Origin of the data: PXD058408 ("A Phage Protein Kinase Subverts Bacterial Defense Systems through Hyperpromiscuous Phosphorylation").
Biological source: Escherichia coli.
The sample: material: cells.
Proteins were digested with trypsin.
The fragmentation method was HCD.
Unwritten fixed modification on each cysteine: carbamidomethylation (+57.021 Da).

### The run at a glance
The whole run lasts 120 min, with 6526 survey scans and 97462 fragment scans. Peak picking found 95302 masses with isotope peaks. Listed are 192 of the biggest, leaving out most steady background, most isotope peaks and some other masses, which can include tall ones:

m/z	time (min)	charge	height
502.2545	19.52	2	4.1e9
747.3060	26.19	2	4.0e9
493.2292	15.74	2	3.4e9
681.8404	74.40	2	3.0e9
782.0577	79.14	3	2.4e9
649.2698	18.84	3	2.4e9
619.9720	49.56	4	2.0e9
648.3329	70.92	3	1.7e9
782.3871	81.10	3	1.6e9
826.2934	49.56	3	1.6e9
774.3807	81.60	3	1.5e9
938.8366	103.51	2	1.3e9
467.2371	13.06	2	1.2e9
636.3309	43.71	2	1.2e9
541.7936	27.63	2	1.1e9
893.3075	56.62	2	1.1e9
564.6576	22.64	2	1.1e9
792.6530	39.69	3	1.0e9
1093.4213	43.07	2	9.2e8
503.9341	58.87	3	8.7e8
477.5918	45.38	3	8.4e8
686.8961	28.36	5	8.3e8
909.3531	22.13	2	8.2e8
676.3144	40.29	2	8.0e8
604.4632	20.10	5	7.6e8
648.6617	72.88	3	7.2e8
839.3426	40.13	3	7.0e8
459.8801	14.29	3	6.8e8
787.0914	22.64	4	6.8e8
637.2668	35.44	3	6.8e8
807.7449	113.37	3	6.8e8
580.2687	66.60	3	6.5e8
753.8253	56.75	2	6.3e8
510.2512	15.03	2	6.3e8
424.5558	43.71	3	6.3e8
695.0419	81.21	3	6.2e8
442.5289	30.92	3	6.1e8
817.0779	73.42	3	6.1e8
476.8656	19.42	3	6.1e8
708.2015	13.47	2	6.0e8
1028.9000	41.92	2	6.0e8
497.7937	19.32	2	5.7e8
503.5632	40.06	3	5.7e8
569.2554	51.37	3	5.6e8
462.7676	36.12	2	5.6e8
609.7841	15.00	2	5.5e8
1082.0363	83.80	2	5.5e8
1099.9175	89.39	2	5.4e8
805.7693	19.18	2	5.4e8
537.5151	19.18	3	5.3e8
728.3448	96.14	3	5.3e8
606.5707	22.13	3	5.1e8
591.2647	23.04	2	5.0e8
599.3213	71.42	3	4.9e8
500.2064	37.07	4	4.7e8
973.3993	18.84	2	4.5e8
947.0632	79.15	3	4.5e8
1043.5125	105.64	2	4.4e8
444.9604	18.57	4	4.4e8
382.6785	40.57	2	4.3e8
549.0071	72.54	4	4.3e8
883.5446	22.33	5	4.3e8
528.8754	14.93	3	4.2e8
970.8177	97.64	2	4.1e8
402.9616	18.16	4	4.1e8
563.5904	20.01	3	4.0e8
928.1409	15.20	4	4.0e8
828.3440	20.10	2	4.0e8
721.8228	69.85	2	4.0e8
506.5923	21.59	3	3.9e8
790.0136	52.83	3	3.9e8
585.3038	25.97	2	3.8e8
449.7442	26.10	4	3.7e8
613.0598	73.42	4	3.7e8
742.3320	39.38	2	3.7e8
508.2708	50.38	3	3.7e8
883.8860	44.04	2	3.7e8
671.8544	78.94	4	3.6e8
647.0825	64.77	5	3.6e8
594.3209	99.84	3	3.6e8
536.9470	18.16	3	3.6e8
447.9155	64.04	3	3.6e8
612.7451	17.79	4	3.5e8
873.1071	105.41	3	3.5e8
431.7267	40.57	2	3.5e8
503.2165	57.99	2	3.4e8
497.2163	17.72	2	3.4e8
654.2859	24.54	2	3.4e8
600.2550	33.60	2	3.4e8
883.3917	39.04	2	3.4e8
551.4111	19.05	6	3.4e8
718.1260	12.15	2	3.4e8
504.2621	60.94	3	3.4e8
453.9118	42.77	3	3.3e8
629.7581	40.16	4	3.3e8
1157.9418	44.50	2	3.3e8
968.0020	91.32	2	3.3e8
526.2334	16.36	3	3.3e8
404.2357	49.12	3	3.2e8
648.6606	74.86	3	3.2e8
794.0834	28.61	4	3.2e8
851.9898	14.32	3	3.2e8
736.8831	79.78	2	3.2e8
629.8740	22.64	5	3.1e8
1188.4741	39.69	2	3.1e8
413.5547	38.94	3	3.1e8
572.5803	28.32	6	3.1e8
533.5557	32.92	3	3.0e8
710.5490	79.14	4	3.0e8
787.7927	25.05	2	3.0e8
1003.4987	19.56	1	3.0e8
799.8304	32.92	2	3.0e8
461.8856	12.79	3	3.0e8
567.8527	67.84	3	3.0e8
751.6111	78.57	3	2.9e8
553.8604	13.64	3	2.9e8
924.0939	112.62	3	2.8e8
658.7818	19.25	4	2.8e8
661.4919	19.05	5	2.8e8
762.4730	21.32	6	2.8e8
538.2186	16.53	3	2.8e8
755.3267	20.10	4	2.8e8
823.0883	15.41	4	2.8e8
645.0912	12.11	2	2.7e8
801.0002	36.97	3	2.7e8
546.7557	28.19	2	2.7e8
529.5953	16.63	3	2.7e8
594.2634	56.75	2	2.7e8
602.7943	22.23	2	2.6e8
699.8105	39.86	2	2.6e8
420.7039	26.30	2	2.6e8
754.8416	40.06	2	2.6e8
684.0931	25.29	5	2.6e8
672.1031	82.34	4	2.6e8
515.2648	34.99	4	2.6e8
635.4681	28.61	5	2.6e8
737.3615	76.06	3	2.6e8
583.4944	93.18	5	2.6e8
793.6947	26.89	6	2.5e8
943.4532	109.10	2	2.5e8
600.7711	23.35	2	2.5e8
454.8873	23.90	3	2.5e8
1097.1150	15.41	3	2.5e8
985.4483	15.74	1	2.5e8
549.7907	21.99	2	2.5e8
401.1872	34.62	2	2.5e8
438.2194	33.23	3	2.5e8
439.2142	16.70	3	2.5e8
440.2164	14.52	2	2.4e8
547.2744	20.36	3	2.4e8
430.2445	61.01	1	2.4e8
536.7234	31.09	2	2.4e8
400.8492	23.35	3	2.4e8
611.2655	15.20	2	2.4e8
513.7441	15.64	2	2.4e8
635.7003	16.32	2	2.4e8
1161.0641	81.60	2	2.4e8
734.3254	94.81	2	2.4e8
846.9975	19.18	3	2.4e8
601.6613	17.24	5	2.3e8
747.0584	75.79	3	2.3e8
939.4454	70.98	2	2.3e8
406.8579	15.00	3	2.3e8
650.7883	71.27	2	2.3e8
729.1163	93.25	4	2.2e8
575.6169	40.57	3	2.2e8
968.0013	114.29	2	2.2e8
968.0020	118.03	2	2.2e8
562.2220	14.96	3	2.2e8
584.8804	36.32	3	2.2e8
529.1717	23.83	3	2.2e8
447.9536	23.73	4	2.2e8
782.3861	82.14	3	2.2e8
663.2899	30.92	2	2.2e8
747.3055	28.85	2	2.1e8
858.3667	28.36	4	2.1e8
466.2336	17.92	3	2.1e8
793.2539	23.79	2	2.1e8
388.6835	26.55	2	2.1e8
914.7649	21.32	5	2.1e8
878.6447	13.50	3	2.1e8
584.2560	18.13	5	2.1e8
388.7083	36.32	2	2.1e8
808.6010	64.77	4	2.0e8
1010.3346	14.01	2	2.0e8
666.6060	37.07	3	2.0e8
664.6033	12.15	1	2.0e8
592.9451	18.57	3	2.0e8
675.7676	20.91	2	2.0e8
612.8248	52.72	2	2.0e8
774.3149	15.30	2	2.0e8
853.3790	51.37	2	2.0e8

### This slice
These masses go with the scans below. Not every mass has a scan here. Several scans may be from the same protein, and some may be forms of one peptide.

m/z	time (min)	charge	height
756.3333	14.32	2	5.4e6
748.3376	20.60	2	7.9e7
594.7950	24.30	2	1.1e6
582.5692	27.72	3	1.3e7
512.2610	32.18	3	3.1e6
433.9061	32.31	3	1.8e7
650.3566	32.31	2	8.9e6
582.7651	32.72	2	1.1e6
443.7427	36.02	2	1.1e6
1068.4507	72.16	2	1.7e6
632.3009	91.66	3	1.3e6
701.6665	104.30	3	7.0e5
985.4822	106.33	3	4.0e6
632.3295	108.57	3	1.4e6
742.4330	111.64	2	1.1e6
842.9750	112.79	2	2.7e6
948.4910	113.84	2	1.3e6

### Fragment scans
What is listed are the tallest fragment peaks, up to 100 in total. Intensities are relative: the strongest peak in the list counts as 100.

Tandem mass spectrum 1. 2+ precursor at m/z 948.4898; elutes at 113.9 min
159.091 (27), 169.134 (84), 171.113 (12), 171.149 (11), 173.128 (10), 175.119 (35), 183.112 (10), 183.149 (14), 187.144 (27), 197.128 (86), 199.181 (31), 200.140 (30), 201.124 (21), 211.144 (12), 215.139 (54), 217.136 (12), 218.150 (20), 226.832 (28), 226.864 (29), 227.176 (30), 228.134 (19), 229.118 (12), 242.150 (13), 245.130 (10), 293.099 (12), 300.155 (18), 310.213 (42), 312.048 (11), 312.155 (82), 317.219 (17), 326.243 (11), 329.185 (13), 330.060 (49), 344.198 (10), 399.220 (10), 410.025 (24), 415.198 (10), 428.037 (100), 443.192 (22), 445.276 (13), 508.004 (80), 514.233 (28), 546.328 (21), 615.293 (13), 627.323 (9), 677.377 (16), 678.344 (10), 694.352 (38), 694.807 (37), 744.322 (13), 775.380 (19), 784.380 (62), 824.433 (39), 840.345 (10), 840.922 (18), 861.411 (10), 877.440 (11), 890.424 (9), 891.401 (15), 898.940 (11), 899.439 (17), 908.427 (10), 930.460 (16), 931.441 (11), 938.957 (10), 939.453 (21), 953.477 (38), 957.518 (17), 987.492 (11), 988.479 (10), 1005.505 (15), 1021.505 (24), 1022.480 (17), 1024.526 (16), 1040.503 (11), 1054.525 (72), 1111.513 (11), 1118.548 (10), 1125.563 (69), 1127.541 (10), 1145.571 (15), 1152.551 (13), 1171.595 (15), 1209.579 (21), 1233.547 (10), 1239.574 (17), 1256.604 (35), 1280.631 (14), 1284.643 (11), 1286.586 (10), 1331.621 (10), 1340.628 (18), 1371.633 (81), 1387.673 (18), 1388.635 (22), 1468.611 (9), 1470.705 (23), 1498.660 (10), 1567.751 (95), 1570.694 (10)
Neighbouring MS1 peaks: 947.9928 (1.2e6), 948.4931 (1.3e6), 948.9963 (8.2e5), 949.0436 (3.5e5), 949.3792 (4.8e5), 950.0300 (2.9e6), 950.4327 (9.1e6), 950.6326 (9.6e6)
Ranked matches:
#1 LTIPVDMATEFMTQVAK picked at isotope +1 [90%]
Assigned peaks:
m/z 218.150: y2
m/z 317.219: y3
m/z 445.276: y4
m/z 546.328: y5
m/z 824.433: y7
m/z 953.477: y8
m/z 1054.525: y9
m/z 1125.563: y10
m/z 1256.604: y11
m/z 1371.633: y12
m/z 1470.705: y13
m/z 1567.751: y14
m/z 784.380: y14++
m/z 840.922: y15++
m/z 215.139: b2
m/z 200.140: y2-H2O
m/z 201.124: y2-NH3
m/z 1239.574: y11-NH3
m/z 775.380: y14-H2O++
m/z 197.128: b2-H2O
m/z 310.213: b3-H2O
m/z 187.144: a2
m/z 312.155: int PVD
m/z 329.185: int TQV
m/z 514.233: int PVDMA

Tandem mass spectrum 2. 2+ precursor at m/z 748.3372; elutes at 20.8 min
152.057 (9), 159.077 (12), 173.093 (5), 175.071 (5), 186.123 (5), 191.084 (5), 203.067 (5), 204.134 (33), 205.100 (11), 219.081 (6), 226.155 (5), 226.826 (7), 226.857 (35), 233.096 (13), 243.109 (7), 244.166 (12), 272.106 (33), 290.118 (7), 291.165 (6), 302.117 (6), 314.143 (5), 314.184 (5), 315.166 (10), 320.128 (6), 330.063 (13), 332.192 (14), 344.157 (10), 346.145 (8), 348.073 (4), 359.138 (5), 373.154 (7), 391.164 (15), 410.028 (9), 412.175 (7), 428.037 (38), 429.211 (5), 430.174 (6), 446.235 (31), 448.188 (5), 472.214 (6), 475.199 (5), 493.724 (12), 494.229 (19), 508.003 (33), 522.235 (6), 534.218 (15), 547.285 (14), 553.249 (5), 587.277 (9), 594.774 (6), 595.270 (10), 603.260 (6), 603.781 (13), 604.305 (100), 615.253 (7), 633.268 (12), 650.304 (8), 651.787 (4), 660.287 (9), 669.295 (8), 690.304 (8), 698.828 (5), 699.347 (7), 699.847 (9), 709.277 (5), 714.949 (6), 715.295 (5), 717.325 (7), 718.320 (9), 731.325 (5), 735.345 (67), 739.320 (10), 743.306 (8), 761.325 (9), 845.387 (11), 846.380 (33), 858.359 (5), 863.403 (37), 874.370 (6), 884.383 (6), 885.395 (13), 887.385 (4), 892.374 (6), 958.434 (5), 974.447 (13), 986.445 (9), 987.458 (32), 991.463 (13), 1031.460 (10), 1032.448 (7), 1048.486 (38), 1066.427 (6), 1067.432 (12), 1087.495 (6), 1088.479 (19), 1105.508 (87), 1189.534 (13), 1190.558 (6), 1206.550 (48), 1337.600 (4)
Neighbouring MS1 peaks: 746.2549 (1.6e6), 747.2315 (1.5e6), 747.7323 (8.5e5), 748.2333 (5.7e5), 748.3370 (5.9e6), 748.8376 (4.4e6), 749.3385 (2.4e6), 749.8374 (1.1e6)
Ranked matches:
#1 ASMTGGQQMGTNQGK [99%]
Assigned peaks:
m/z 204.134: y2
m/z 332.192: y3
m/z 446.235: y4
m/z 547.285: y5
m/z 604.305: y6
m/z 735.345: y7
m/z 863.403: y8
m/z 991.463: y9
m/z 1048.486: y10
m/z 1105.508: y11
m/z 553.249: y11++
m/z 1206.550: y12
m/z 603.781: y12++
m/z 1337.600: y13
m/z 669.295: y13++
m/z 159.077: b2
m/z 290.118: b3
m/z 391.164: b4
m/z 448.188: b5
m/z 633.268: b7
m/z 761.325: b8
m/z 892.374: b9
m/z 186.123: y2-H2O
m/z 314.184: y3-H2O
m/z 315.166: y3-NH3
m/z 429.211: y4-NH3
m/z 587.277: y6-NH3
m/z 718.320: y7-NH3
m/z 845.387: y8-H2O
m/z 846.380: y8-NH3
m/z 974.447: y9-NH3
m/z 1031.460: y10-NH3
m/z 1087.495: y11-H2O
m/z 1088.479: y11-NH3
m/z 1189.534: y12-NH3
m/z 594.774: y12-H2O++
m/z 595.270: y12-NH3++
m/z 660.287: y13-H2O++
m/z 272.106: b3-H2O
m/z 373.154: b4-H2O
m/z 430.174: b5-H2O
m/z 615.253: b7-H2O
m/z 743.306: b8-H2O
m/z 739.320: prec-H2O++
m/z 191.084: int SM-CO
m/z 205.100: int MT-CO
m/z 219.081: int SM
m/z 233.096: int MT
m/z 243.109: int NQ
m/z 302.117: int SMT-H2O
m/z 314.143: int GQQ
m/z 320.128: int SMT
m/z 344.157: int TNQ

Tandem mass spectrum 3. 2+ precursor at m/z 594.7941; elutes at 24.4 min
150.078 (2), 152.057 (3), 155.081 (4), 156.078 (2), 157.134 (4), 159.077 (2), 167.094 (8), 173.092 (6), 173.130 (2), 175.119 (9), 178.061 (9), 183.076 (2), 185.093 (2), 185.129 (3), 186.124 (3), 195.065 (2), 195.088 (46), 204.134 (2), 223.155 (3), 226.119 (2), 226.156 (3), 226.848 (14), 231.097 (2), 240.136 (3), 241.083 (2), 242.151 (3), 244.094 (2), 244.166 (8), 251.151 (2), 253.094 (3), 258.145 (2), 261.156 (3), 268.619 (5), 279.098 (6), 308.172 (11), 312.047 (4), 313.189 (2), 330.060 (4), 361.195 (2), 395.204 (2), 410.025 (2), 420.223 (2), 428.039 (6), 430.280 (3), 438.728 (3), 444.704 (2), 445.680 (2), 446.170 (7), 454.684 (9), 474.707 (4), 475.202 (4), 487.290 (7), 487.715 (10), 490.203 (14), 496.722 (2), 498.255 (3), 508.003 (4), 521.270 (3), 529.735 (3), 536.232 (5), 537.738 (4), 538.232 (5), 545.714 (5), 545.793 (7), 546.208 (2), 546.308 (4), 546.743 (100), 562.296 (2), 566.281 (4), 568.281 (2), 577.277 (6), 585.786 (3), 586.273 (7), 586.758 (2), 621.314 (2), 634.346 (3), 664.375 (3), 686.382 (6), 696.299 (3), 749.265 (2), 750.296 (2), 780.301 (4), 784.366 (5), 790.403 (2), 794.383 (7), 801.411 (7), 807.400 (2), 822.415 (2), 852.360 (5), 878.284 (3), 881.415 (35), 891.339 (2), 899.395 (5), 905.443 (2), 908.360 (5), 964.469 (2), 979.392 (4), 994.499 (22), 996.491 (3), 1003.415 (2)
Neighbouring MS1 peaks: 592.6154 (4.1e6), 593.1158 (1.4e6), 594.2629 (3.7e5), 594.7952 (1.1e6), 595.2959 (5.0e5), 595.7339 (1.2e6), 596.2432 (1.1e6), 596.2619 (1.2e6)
Ranked matches:
#1 GHISCLTTSGR [99%]
Assigned peaks:
m/z 175.119: y1
m/z 420.223: y4
m/z 521.270: y5
m/z 634.346: y6
m/z 794.383: y7
m/z 881.415: y8
m/z 994.499: y9
m/z 566.281: y10++
m/z 195.088: b2
m/z 308.172: b3
m/z 395.204: b4
m/z 167.094: a2
m/z 585.786: prec-H2O++

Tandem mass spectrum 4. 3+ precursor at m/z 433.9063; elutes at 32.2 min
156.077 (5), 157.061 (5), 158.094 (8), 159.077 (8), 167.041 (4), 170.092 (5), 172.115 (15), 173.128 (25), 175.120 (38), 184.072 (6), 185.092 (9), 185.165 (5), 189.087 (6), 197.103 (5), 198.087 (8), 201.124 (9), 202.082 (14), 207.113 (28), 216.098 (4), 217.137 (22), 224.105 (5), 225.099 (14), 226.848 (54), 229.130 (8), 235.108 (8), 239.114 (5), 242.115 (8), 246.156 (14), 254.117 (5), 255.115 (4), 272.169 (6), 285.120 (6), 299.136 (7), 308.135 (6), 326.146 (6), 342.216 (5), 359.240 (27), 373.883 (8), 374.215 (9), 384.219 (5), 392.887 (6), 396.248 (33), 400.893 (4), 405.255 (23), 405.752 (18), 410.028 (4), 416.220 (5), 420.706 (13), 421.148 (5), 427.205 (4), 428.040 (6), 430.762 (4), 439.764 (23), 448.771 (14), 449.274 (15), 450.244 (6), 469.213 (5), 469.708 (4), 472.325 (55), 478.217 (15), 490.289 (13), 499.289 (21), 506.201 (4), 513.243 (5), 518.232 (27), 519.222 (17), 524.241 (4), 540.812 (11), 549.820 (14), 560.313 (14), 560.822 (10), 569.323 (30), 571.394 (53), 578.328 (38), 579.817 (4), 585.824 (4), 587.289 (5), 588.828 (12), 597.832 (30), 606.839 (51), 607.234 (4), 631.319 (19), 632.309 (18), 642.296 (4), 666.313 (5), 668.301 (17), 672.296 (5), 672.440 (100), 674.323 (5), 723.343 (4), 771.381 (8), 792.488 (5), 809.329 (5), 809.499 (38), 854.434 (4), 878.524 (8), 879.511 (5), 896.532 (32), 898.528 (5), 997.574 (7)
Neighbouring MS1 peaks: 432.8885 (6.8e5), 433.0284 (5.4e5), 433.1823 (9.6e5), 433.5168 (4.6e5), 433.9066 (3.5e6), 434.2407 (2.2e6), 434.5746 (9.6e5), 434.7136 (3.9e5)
Ranked matches:
#1 SGGTTSHTVILAR [99%]
From: Multiphosphoryl transfer protein 2 (ptsA, P32670)
Assigned peaks:
m/z 175.120: y1
m/z 246.156: y2
m/z 359.240: y3
m/z 472.325: y4
m/z 571.394: y5
m/z 672.440: y6
m/z 809.499: y7
m/z 405.255: y7++
m/z 896.532: y8
m/z 448.771: y8++
m/z 997.574: y9
m/z 499.289: y9++
m/z 549.820: y10++
m/z 578.328: y11++
m/z 606.839: y12++
m/z 202.082: b3
m/z 158.094: y1-NH3
m/z 229.130: y2-NH3
m/z 342.216: y3-NH3
m/z 396.248: y7-H2O++
m/z 878.524: y8-H2O
m/z 879.511: y8-NH3
m/z 439.764: y8-H2O++
m/z 490.289: y9-H2O++
m/z 540.812: y10-H2O++
m/z 569.323: y11-H2O++
m/z 597.832: y12-H2O++
m/z 184.072: b3-H2O
m/z 285.120: b4-H2O
m/z 159.077: int GT
m/z 173.128: int TV-CO
m/z 189.087: int TS
m/z 197.103: int SH-CO
m/z 198.087: int GGT-H2O
m/z 201.124: int TV
m/z 216.098: int GGT
m/z 225.099: int SH
m/z 239.114: int HT
m/z 308.135: int TSH-H2O
m/z 326.146: int TSH
m/z 449.274: y8++ iso1

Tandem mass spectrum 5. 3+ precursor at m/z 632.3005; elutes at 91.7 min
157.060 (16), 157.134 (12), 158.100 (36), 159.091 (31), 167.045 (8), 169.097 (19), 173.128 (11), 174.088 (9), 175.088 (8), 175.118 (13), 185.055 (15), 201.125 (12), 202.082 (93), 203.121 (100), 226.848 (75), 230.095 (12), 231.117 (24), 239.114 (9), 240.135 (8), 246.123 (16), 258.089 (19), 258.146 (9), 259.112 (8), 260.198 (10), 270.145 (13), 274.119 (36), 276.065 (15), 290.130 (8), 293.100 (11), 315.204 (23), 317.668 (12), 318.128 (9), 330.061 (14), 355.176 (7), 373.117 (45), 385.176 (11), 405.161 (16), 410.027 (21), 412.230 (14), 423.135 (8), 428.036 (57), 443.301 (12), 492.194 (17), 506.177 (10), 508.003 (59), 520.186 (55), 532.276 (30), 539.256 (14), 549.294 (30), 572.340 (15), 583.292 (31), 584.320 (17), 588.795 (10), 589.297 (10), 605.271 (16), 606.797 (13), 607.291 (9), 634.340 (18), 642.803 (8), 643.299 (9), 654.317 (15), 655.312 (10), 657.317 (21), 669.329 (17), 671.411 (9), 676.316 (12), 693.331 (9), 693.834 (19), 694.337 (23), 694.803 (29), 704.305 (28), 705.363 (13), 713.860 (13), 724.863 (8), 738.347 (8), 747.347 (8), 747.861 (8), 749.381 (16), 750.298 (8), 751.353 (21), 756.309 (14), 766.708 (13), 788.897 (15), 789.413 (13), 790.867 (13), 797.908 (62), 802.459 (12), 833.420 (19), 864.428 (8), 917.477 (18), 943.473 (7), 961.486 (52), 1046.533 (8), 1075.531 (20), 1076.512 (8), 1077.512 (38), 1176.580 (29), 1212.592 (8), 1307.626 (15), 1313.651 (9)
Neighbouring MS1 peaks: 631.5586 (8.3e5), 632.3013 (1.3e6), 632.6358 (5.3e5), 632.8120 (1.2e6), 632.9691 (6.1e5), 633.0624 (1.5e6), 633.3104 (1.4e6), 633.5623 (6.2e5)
Ranked matches:
#1 SNISWMVCDMVEKPAK [99%]
From: Ribosomal RNA large subunit methyltransferase M (rlmM, P0ADR7)
Assigned peaks:
m/z 315.204: y3
m/z 443.301: y4
m/z 572.340: y5
m/z 671.411: y6
m/z 802.459: y7
m/z 917.477: y8
m/z 1077.512: y9
m/z 539.256: y9++
m/z 1176.580: y10
m/z 588.795: y10++
m/z 1307.626: y11
m/z 654.317: y11++
m/z 747.347: y12++
m/z 790.867: y13++
m/z 202.082: b2
m/z 201.125: y2-NH3
m/z 738.347: y12-H2O++
m/z 185.055: b2-NH3
m/z 385.176: b4-NH3
m/z 174.088: a2
m/z 405.161: int SWM
m/z 506.177: int MVCD
m/z 159.091: imm W
m/z 589.297: y10++ iso1

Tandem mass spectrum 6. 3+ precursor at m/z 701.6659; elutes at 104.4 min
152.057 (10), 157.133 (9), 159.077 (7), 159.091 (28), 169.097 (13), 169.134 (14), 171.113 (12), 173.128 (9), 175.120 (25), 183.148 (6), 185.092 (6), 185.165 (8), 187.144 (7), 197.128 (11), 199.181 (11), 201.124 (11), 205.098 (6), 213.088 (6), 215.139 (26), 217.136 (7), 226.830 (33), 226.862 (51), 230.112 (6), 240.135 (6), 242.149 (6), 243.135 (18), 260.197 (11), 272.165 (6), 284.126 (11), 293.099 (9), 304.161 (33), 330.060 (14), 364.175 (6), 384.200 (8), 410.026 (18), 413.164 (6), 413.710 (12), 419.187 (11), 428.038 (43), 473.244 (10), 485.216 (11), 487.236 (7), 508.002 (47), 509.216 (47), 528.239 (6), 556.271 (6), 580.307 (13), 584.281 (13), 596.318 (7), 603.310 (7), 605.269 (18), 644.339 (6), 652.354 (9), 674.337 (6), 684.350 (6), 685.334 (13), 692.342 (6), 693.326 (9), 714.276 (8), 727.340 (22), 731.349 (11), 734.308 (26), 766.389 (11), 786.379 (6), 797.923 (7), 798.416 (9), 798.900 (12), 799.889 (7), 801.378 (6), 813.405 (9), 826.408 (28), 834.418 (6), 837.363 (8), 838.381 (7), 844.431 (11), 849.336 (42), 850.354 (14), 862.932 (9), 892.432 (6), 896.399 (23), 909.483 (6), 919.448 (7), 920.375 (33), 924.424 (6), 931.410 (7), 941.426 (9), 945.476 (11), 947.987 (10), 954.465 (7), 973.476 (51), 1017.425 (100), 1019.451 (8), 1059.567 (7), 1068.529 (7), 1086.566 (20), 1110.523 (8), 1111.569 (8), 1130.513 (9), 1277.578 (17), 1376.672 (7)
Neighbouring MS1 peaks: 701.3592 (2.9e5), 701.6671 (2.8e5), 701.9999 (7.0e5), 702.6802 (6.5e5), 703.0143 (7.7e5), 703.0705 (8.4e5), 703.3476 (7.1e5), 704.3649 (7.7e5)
Ranked matches:
#1 LEEAFHVFIPADEWDER [99%]
From: Ribosomal RNA large subunit methyltransferase M (rlmM, P0ADR7)
Assigned peaks:
m/z 175.120: y1
m/z 304.161: y2
m/z 419.187: y3
m/z 605.269: y4
m/z 734.308: y5
m/z 849.336: y6
m/z 920.375: y7
m/z 1017.425: y8
m/z 509.216: y8++
m/z 1130.513: y9
m/z 1277.578: y10
m/z 243.135: b2
m/z 727.340: b6
m/z 364.175: b6++
m/z 826.408: b7
m/z 413.710: b7++
m/z 973.476: b8
m/z 487.236: b8++
m/z 1086.566: b9
m/z 685.334: b12++
m/z 215.139: a2
m/z 798.416: a7
m/z 945.476: a8
m/z 169.097: int PA
m/z 284.126: int PAD
m/z 384.200: int FHV
m/z 413.164: int PADE
m/z 485.216: int EAFH
m/z 714.276: int PADEWD
m/z 159.091: imm W

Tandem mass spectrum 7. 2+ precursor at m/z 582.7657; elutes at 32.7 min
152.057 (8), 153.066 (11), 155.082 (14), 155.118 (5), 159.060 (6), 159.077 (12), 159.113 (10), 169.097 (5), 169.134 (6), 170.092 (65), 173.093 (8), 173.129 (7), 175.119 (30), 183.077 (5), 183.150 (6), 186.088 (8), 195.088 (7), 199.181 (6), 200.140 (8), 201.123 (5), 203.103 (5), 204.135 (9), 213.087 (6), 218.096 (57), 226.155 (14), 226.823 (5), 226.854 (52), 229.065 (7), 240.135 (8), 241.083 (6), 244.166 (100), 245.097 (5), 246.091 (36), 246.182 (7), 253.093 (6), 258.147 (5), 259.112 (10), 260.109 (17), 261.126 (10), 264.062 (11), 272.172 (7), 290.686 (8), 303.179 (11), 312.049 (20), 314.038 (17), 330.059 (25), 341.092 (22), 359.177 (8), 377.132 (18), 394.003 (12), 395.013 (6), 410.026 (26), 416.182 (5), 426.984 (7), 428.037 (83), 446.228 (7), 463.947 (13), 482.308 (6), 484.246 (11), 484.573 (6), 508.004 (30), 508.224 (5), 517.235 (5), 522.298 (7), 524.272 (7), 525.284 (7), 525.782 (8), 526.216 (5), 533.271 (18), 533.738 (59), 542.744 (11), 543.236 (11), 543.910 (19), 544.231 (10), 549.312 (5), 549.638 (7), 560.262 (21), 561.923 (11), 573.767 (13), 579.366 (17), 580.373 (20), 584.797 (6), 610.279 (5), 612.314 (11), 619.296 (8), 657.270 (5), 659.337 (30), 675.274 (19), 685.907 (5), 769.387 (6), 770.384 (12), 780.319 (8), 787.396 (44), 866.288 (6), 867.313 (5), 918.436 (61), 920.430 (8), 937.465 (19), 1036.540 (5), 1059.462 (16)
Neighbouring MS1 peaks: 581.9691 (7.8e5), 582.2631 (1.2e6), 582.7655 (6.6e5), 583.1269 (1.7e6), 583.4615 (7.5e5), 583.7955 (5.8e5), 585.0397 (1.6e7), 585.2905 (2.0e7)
Ranked matches:
#1 NMMQVNSDPK picked at isotope +1 [99%]
Assigned peaks:
m/z 244.166: y2
m/z 446.228: y4
m/z 560.262: y5
m/z 659.337: y6
m/z 787.396: y7
m/z 918.436: y8
m/z 246.091: b2
m/z 377.132: b3
m/z 226.155: y2-H2O
m/z 543.236: y5-NH3
m/z 769.387: y7-H2O
m/z 229.065: b2-NH3
m/z 218.096: a2
m/z 359.177: int MQV
m/z 770.384: y7-H2O iso1

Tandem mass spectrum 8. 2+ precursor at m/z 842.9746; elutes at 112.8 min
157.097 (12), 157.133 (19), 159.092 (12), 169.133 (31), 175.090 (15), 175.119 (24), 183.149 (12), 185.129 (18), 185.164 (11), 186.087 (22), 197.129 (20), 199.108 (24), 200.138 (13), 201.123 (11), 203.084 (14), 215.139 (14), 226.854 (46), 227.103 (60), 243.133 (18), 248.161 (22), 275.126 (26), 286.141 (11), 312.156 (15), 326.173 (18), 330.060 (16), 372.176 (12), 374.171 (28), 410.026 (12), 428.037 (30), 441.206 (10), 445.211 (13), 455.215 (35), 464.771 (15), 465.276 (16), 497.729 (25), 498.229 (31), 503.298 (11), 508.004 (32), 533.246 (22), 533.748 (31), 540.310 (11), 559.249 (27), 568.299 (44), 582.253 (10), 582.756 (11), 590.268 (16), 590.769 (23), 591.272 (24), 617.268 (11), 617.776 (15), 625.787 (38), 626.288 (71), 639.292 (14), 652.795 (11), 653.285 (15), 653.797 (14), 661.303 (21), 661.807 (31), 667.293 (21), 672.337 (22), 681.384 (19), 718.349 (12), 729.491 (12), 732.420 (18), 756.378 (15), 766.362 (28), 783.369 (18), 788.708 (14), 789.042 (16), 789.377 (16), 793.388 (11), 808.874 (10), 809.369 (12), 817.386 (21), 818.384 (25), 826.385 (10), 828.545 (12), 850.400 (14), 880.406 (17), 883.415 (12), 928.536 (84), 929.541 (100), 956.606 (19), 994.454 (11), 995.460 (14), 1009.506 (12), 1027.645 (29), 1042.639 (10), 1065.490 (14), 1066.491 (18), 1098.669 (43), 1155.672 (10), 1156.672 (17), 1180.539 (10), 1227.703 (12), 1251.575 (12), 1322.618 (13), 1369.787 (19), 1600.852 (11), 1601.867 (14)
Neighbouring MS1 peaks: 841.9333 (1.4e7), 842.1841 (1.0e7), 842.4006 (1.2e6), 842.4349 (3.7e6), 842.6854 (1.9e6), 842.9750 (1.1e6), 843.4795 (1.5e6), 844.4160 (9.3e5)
Ranked matches:
#1 AMLGDVAAQVLLLQSR [90%]
From: Biopolymer transport protein ExbB (exbB, P0ABU8)
Assigned peaks:
m/z 175.119: y1
m/z 503.298: y4
m/z 828.545: y7
m/z 956.606: y8
m/z 1027.645: y9
m/z 1098.669: y10
m/z 1369.787: y13
m/z 203.084: b2
m/z 175.090: a2
Further peaks fit a co-eluting peptide: HHQTYVNNANAALESLPEFANLPVEELITK (4+), giving y2 248.161, b2 275.126, y6 732.420, y8 928.536, b8 994.454, b9 1065.490, y10 1155.672

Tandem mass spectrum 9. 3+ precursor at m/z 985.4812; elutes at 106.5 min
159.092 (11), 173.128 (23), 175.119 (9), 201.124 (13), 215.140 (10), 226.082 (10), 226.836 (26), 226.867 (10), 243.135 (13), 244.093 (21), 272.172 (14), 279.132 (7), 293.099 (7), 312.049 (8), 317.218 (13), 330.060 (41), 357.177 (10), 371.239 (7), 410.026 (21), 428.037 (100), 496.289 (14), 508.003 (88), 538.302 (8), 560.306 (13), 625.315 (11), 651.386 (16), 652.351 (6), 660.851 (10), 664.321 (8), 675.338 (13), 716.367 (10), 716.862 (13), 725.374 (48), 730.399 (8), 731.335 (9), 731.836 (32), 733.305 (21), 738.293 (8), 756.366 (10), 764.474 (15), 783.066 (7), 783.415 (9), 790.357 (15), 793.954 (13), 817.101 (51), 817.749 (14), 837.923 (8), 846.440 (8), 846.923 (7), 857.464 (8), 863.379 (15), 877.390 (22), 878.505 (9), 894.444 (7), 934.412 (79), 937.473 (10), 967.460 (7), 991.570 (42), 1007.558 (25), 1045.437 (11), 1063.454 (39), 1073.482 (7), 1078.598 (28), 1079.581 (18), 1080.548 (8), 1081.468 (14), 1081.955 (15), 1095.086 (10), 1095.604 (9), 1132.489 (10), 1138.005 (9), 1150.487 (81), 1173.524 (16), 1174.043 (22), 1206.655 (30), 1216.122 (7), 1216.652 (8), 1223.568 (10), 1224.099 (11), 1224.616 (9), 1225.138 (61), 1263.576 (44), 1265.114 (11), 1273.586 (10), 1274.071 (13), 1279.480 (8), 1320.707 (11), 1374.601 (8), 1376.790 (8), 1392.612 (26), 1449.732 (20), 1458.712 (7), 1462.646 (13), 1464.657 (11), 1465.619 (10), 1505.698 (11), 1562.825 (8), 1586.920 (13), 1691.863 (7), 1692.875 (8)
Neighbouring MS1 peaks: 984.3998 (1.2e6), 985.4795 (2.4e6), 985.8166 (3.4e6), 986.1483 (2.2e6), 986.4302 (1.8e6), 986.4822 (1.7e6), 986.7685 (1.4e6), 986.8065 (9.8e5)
Ranked matches:
#1 SLSLHLLNEAQNELELSEGSDDNEGIK [99%]
From: Biopolymer transport protein ExbB (exbB, P0ABU8)
Assigned peaks:
m/z 317.218: y3
m/z 560.306: y5
m/z 675.338: y6
m/z 790.357: y7
m/z 877.390: y8
m/z 934.412: y9
m/z 1063.454: y10
m/z 1150.487: y11
m/z 1263.576: y12
m/z 1392.612: y13
m/z 1505.698: y14
m/z 201.124: b2
m/z 538.302: b5
m/z 651.386: b6
m/z 764.474: b7
m/z 878.505: b8
m/z 1007.558: b9
m/z 1078.598: b10
m/z 1206.655: b11
m/z 1320.707: b12
m/z 660.851: b12++
m/z 1449.732: b13
m/z 725.374: b13++
m/z 1562.825: b14
m/z 1691.863: b15
m/z 846.440: b15++
m/z 1045.437: y10-H2O
m/z 1132.489: y11-H2O
m/z 1374.601: y13-H2O
m/z 716.367: b13-H2O++
m/z 716.862: b13-NH3++
m/z 837.923: b15-NH3++
m/z 937.473: b17-H2O++
m/z 173.128: a2
m/z 357.177: int LNE
m/z 1692.875: b15 iso1

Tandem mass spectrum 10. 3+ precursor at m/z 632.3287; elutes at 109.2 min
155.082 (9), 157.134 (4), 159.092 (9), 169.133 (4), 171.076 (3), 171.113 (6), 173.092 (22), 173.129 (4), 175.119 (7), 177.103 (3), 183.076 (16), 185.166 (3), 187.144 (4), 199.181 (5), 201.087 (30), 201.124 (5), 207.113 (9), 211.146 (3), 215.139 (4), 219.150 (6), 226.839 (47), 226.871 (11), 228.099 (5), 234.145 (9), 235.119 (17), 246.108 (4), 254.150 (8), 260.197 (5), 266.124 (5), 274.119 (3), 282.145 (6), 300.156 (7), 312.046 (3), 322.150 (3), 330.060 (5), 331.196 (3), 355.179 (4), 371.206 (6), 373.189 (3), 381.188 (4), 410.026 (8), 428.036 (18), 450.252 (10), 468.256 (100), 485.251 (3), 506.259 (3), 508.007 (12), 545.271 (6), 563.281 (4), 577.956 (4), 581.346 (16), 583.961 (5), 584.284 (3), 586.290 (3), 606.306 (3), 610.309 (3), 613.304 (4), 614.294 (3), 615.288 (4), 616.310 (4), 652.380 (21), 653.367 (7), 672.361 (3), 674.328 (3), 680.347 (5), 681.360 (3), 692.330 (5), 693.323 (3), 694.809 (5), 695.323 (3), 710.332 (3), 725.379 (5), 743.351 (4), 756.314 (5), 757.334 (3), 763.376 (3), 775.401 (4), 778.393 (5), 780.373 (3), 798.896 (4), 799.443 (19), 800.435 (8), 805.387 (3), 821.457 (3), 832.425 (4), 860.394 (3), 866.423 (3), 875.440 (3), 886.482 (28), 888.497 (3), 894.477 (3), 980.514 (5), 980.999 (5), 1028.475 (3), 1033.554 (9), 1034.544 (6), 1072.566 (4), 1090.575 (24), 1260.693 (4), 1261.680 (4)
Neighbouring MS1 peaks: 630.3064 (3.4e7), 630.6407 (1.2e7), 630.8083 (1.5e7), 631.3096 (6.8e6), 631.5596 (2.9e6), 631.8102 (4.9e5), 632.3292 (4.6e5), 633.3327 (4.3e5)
Ranked matches:
#1 EAVFSTGLGFSFAIPHSK [99%]
From: Multiphosphoryl transfer protein 2 (ptsA, P32670)
Assigned peaks:
m/z 234.145: y2
m/z 371.206: y3
m/z 468.256: y4
m/z 581.346: y5
m/z 652.380: y6
m/z 799.443: y7
m/z 886.482: y8
m/z 1033.554: y9
m/z 1090.575: y10
m/z 1260.693: y12
m/z 681.360: y13++
m/z 201.087: b2
m/z 300.156: b3
m/z 692.330: b7
m/z 177.103: y3-H2O++
m/z 450.252: y4-H2O
m/z 1072.566: y10-H2O
m/z 672.361: y13-H2O++
m/z 183.076: b2-H2O
m/z 282.145: b3-H2O
m/z 173.092: a2
m/z 171.113: int AV
m/z 211.146: int IP
m/z 228.099: int STG-H2O
m/z 235.119: int PH
m/z 246.108: int STG
m/z 322.150: int PHS

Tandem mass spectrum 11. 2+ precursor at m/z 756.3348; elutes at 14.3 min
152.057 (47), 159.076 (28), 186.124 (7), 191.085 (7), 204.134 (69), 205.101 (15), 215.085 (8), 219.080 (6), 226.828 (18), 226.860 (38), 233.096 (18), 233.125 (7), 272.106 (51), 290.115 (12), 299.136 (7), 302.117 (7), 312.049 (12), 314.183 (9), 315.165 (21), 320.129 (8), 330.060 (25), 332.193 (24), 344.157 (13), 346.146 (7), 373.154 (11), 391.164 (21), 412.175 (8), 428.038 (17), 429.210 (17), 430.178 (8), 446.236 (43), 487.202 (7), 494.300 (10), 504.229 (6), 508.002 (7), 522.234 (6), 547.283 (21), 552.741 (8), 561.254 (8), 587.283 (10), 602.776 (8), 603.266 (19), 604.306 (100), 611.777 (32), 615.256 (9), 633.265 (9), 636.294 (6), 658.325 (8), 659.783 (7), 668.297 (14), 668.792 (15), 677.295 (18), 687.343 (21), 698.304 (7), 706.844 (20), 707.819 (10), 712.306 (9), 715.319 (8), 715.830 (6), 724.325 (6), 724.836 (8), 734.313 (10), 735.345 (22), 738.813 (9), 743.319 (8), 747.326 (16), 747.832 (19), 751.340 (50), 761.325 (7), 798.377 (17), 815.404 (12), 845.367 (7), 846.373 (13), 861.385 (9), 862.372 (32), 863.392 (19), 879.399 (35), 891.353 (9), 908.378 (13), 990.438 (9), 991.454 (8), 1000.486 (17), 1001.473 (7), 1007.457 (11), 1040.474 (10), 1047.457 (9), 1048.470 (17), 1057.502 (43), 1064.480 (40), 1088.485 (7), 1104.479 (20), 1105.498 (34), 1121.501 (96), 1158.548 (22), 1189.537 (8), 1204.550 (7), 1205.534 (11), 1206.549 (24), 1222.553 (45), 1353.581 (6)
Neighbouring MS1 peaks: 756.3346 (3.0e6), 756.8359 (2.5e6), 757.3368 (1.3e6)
Compared with scan 2, this peptide measures about 16.00 Da heavier. Recurring here: scan 2's b4, b7, b8, y2, y3, y4, y5 and y6. Shifted by that mass: that scan's y7 to 751.340, y8 to 879.399, y9 to 1007.457, y10 to 1064.480, y11 to 1121.501.
Ranked matches:
#1 ASMTGGQQM(ox)GTNQGK [99%]
Assigned peaks:
m/z 204.134: y2
m/z 332.193: y3
m/z 446.236: y4
m/z 547.283: y5
m/z 604.306: y6
m/z 751.340: y7
m/z 879.399: y8
m/z 1007.457: y9
m/z 504.229: y9++
m/z 1064.480: y10
m/z 1121.501: y11
m/z 561.254: y11++
m/z 1222.553: y12
m/z 611.777: y12++
m/z 1353.581: y13
m/z 677.295: y13++
m/z 159.076: b2
m/z 290.115: b3
m/z 391.164: b4
m/z 633.265: b7
m/z 761.325: b8
m/z 186.124: y2-H2O
m/z 314.183: y3-H2O
m/z 315.165: y3-NH3
m/z 429.210: y4-NH3
m/z 587.283: y6-NH3
m/z 687.343: y7-CH4SO
m/z 734.313: y7-NH3
m/z 815.404: y8-CH4SO
m/z 861.385: y8-H2O
m/z 862.372: y8-NH3
m/z 990.438: y9-NH3
m/z 1000.486: y10-CH4SO
m/z 1047.457: y10-NH3
m/z 1057.502: y11-CH4SO
m/z 1104.479: y11-NH3
m/z 552.741: y11-NH3++
m/z 1158.548: y12-CH4SO
m/z 602.776: y12-H2O++
m/z 603.266: y12-NH3++
m/z 668.297: y13-H2O++
m/z 712.306: y14-NH3++
m/z 272.106: b3-H2O
m/z 373.154: b4-H2O
m/z 430.178: b5-H2O
m/z 487.202: b6-H2O
m/z 615.256: b7-H2O
m/z 743.319: b8-H2O
m/z 747.326: prec-H2O++
m/z 191.085: int SM-CO
m/z 205.101: int MT-CO
m/z 215.085: int MT-H2O
m/z 219.080: int SM
m/z 233.096: int MT
m/z 302.117: int SMT-H2O
m/z 320.129: int SMT
m/z 344.157: int TNQ
m/z 747.832: prec-H2O++ iso1

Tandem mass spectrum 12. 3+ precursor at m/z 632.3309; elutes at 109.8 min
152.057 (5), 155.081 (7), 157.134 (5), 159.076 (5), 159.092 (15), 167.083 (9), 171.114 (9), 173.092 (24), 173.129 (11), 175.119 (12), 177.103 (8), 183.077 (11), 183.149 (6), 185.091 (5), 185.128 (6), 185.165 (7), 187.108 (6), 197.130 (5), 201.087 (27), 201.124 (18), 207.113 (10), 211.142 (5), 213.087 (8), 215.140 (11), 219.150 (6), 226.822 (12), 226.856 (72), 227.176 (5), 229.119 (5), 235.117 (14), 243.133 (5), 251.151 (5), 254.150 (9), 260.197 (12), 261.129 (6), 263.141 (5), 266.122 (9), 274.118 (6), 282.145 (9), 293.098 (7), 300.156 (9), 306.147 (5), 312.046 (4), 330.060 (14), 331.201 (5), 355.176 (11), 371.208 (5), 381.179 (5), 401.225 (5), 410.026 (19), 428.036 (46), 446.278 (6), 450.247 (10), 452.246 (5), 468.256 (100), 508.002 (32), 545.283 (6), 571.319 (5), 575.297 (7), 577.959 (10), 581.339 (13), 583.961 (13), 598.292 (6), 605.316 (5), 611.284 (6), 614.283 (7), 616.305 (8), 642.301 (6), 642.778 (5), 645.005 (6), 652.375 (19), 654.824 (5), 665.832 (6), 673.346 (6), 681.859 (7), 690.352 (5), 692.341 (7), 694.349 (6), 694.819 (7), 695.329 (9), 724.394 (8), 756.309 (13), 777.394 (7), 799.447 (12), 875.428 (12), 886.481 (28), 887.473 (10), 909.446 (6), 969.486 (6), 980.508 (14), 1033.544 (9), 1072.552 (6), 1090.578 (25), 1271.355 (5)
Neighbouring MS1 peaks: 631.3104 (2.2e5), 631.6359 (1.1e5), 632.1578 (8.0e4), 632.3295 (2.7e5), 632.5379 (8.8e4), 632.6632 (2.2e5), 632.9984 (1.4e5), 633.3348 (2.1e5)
The same precursor as scan 10. The peaks in common include scan 10's y3, y4, y5, y6, y7, y8, y9 and y10.
Ranked matches:
#1 EAVFSTGLGFSFAIPHSK [99%]
From: Multiphosphoryl transfer protein 2 (ptsA, P32670)
Assigned peaks:
m/z 371.208: y3
m/z 468.256: y4
m/z 581.339: y5
m/z 652.375: y6
m/z 799.447: y7
m/z 886.481: y8
m/z 1033.544: y9
m/z 1090.578: y10
m/z 201.087: b2
m/z 300.156: b3
m/z 177.103: y3-H2O++
m/z 450.247: y4-H2O
m/z 1072.552: y10-H2O
m/z 183.077: b2-H2O
m/z 282.145: b3-H2O
m/z 173.092: a2
m/z 306.147: int SFA

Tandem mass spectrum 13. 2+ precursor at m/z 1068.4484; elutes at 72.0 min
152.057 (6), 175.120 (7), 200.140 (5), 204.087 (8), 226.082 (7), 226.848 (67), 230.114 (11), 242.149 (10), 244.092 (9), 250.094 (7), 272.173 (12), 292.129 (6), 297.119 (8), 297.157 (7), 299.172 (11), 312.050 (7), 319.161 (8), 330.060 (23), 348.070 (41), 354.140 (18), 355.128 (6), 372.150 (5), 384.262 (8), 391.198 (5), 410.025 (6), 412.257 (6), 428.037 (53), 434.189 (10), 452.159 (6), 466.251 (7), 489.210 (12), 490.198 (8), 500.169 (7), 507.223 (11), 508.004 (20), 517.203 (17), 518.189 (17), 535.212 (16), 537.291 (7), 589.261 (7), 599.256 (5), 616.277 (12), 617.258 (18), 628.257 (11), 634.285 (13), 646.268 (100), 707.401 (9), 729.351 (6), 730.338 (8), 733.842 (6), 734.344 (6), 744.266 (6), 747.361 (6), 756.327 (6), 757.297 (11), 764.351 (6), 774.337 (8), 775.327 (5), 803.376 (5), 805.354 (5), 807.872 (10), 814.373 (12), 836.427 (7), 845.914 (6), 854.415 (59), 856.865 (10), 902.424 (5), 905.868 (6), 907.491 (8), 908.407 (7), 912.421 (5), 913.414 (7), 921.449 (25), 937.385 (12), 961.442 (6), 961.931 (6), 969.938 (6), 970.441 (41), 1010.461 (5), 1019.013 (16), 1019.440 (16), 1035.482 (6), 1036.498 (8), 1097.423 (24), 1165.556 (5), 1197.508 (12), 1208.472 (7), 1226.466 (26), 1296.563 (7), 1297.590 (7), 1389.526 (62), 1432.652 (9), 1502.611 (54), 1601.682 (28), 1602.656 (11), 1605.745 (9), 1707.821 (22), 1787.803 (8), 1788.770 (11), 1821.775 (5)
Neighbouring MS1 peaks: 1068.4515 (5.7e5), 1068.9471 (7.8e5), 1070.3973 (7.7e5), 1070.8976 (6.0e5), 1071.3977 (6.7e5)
Ranked matches:
#1 ENAGYVIYECYQPDDGDK [99%]
From: Ribosomal RNA large subunit methyltransferase M (rlmM, P0ADR7)
Assigned peaks:
m/z 319.161: y3
m/z 434.189: y4
m/z 646.268: y6
m/z 774.337: y7
m/z 937.385: y8
m/z 1097.423: y9
m/z 1226.466: y10
m/z 1389.526: y11
m/z 1502.611: y12
m/z 1601.682: y13
m/z 1821.775: y15
m/z 244.092: b2
m/z 372.150: b4
m/z 535.212: b5
m/z 634.285: b6
m/z 747.361: b7
m/z 628.257: y6-H2O
m/z 756.327: y7-H2O
m/z 757.297: y7-NH3
m/z 226.082: b2-H2O
m/z 297.119: b3-H2O
m/z 354.140: b4-H2O
m/z 355.128: b4-NH3
m/z 517.203: b5-H2O
m/z 518.189: b5-NH3
m/z 616.277: b6-H2O
m/z 617.258: b6-NH3
m/z 729.351: b7-H2O
m/z 730.338: b7-NH3
m/z 507.223: a5
m/z 292.129: int AGY
m/z 391.198: int AGYV
m/z 452.159: int CYQ

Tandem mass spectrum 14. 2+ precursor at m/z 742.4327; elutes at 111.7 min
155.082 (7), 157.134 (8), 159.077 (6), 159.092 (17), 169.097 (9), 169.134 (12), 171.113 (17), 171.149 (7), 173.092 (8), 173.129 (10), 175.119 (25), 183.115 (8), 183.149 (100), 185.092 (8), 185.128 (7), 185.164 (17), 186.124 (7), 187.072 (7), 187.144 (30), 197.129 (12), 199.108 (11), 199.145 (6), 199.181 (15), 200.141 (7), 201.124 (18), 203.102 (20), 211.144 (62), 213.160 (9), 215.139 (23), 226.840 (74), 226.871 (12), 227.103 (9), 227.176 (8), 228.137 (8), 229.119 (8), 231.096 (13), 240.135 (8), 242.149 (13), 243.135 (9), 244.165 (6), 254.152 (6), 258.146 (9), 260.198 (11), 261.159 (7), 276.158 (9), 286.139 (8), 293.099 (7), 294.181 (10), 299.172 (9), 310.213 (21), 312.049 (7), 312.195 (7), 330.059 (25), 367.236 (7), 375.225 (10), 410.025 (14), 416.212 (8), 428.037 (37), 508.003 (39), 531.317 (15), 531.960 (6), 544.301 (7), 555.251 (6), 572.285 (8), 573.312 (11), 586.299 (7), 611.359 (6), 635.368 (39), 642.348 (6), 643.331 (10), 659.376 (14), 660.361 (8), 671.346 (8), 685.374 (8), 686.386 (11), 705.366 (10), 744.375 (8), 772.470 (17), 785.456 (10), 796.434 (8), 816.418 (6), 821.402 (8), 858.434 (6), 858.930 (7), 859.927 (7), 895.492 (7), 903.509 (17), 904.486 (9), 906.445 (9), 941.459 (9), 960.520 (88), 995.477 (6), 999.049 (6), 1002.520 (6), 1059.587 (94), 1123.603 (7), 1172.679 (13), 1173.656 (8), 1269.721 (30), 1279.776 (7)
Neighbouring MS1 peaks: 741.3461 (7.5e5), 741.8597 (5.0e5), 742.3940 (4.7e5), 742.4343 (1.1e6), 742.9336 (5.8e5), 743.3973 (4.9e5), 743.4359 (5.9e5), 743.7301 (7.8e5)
Ranked matches:
#1 ITPIVGMLQGVVEK [99%]
From: Ribosomal RNA large subunit methyltransferase M (rlmM, P0ADR7)
Assigned peaks:
m/z 276.158: y2
m/z 375.225: y3
m/z 531.317: y5
m/z 659.376: y6
m/z 772.470: y7
m/z 903.509: y8
m/z 960.520: y9
m/z 1059.587: y10
m/z 1172.679: y11
m/z 1269.721: y12
m/z 635.368: y12++
m/z 215.139: b2
m/z 312.195: b3
m/z 258.146: y2-H2O
m/z 642.348: y6-NH3
m/z 197.129: b2-H2O
m/z 294.181: b3-H2O
m/z 187.144: a2
m/z 299.172: int LQG
m/z 310.213: int PIV
m/z 367.236: int PIVG
m/z 611.359: int PIVGML

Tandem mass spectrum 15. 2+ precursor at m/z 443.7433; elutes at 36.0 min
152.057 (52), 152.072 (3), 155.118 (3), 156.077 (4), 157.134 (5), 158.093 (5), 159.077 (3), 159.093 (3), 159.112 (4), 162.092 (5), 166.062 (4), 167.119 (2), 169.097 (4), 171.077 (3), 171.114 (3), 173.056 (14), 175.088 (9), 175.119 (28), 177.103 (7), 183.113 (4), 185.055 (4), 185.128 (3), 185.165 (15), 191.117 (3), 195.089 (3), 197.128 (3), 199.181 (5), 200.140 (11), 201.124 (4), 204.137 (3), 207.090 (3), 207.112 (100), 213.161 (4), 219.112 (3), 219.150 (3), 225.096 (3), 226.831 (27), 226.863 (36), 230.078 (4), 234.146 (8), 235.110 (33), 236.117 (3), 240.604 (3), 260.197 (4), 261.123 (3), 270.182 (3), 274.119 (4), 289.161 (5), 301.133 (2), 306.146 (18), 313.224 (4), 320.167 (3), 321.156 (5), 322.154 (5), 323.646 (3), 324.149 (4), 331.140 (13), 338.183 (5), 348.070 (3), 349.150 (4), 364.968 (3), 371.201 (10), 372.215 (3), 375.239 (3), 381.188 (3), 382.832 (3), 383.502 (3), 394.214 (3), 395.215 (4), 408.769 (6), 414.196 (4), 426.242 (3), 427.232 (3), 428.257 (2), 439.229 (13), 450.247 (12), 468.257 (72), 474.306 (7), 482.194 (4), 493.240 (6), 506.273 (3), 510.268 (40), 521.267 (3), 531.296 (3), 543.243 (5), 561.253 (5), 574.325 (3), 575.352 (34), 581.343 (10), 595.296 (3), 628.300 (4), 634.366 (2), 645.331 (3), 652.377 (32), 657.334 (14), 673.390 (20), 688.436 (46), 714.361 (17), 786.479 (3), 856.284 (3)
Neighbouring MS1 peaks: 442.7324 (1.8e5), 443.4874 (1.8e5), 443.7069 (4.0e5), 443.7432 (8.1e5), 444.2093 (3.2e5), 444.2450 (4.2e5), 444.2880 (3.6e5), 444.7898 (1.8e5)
Relative to scan 10, the neutral mass is about 1008.49 Da lighter. The peaks in common include that scan's y2, y3, y4, y5 and y6.
Ranked matches:
#1 SFAIPHSK [95%]
From: Multiphosphoryl transfer protein 2 (ptsA, P32670)
Assigned peaks:
m/z 234.146: y2
m/z 371.201: y3
m/z 468.257: y4
m/z 581.343: y5
m/z 652.377: y6
m/z 235.110: b2
m/z 306.146: b3
m/z 450.247: y4-H2O
m/z 634.366: y6-H2O
m/z 207.112: a2
m/z 322.154: int PHS

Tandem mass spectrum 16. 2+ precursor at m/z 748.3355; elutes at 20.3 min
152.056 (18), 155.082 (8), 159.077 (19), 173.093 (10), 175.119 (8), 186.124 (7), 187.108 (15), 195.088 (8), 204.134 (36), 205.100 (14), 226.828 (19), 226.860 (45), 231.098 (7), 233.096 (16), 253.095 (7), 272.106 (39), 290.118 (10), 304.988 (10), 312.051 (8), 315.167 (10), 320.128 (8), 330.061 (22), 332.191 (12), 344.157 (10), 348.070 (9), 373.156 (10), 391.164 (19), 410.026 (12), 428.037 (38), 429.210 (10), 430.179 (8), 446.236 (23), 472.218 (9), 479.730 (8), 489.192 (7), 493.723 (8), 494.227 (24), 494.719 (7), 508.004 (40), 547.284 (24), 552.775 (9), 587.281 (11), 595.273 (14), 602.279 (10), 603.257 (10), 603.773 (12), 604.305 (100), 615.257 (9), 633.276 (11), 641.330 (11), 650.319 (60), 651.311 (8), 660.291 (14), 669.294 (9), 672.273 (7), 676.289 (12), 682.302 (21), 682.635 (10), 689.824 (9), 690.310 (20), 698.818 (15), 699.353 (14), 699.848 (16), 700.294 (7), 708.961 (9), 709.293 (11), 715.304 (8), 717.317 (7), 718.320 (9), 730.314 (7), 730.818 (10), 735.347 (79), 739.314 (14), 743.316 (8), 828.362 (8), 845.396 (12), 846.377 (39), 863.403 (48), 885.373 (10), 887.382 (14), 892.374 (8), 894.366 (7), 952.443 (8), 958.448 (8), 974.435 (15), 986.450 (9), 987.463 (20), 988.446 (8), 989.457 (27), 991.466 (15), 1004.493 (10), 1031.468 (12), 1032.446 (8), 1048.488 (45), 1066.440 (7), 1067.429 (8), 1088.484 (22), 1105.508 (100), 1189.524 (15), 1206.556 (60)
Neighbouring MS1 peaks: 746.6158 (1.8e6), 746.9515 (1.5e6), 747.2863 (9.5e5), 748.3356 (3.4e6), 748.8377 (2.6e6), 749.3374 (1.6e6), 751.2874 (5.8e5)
Same precursor as scan 2. Shared peaks include scan 2's y7, y8, y9, y10, y11, y12, y12++ and y13++.
Ranked matches:
#1 ASMTGGQQMGTNQGK [99%]
Assigned peaks:
m/z 204.134: y2
m/z 332.191: y3
m/z 446.236: y4
m/z 547.284: y5
m/z 604.305: y6
m/z 735.347: y7
m/z 863.403: y8
m/z 991.466: y9
m/z 1048.488: y10
m/z 1105.508: y11
m/z 1206.556: y12
m/z 603.773: y12++
m/z 669.294: y13++
m/z 159.077: b2
m/z 290.118: b3
m/z 391.164: b4
m/z 892.374: b9
m/z 186.124: y2-H2O
m/z 187.108: y2-NH3
m/z 315.167: y3-NH3
m/z 429.210: y4-NH3
m/z 587.281: y6-NH3
m/z 718.320: y7-NH3
m/z 845.396: y8-H2O
m/z 846.377: y8-NH3
m/z 974.435: y9-NH3
m/z 1031.468: y10-NH3
m/z 1088.484: y11-NH3
m/z 1189.524: y12-NH3
m/z 595.273: y12-NH3++
m/z 660.291: y13-H2O++
m/z 272.106: b3-H2O
m/z 373.156: b4-H2O
m/z 430.179: b5-H2O
m/z 615.257: b7-H2O
m/z 743.316: b8-H2O
m/z 205.100: int MT-CO
m/z 233.096: int MT
m/z 320.128: int SMT
m/z 344.157: int TNQ

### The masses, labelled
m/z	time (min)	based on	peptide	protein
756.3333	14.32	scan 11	ASMTGGQQM(ox)GTNQGK	-
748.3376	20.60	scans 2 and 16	ASMTGGQQMGTNQGK	-
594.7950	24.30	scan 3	GHISCLTTSGR	-
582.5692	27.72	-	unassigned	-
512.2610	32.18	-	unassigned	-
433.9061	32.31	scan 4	SGGTTSHTVILAR	ptsA
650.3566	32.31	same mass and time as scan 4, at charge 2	SGGTTSHTVILAR	ptsA
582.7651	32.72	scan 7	NMMQVNSDPK picked at isotope +1	-
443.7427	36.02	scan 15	SFAIPHSK	ptsA
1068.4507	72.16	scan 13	ENAGYVIYECYQPDDGDK	rlmM
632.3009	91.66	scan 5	SNISWMVCDMVEKPAK	rlmM
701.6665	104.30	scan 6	LEEAFHVFIPADEWDER	rlmM
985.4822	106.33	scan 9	SLSLHLLNEAQNELELSEGSDDNEGIK	exbB
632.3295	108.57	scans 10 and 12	EAVFSTGLGFSFAIPHSK	ptsA
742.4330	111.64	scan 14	ITPIVGMLQGVVEK	rlmM
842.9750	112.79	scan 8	AMLGDVAAQVLLLQSR	exbB
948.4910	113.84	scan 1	LTIPVDMATEFMTQVAK picked at isotope +1	-

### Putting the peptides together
- Scans 4, 10, 12 and 15: 3 peptides of Multiphosphoryl transfer protein 2 (ptsA, P32670). These scans cover residues 295-307 and 735-752 of its 833 residues.
- Scans 5, 6, 13 and 14: 4 peptides of Ribosomal RNA large subunit methyltransferase M (rlmM, P0ADR7). These scans cover residues 37-54, 86-99, 192-208 and 269-284 of its 366 residues.
- Scans 8 and 9: 2 peptides of Biopolymer transport protein ExbB (exbB, P0ABU8). These scans cover residues 82-108 and 207-222 of its 244 residues.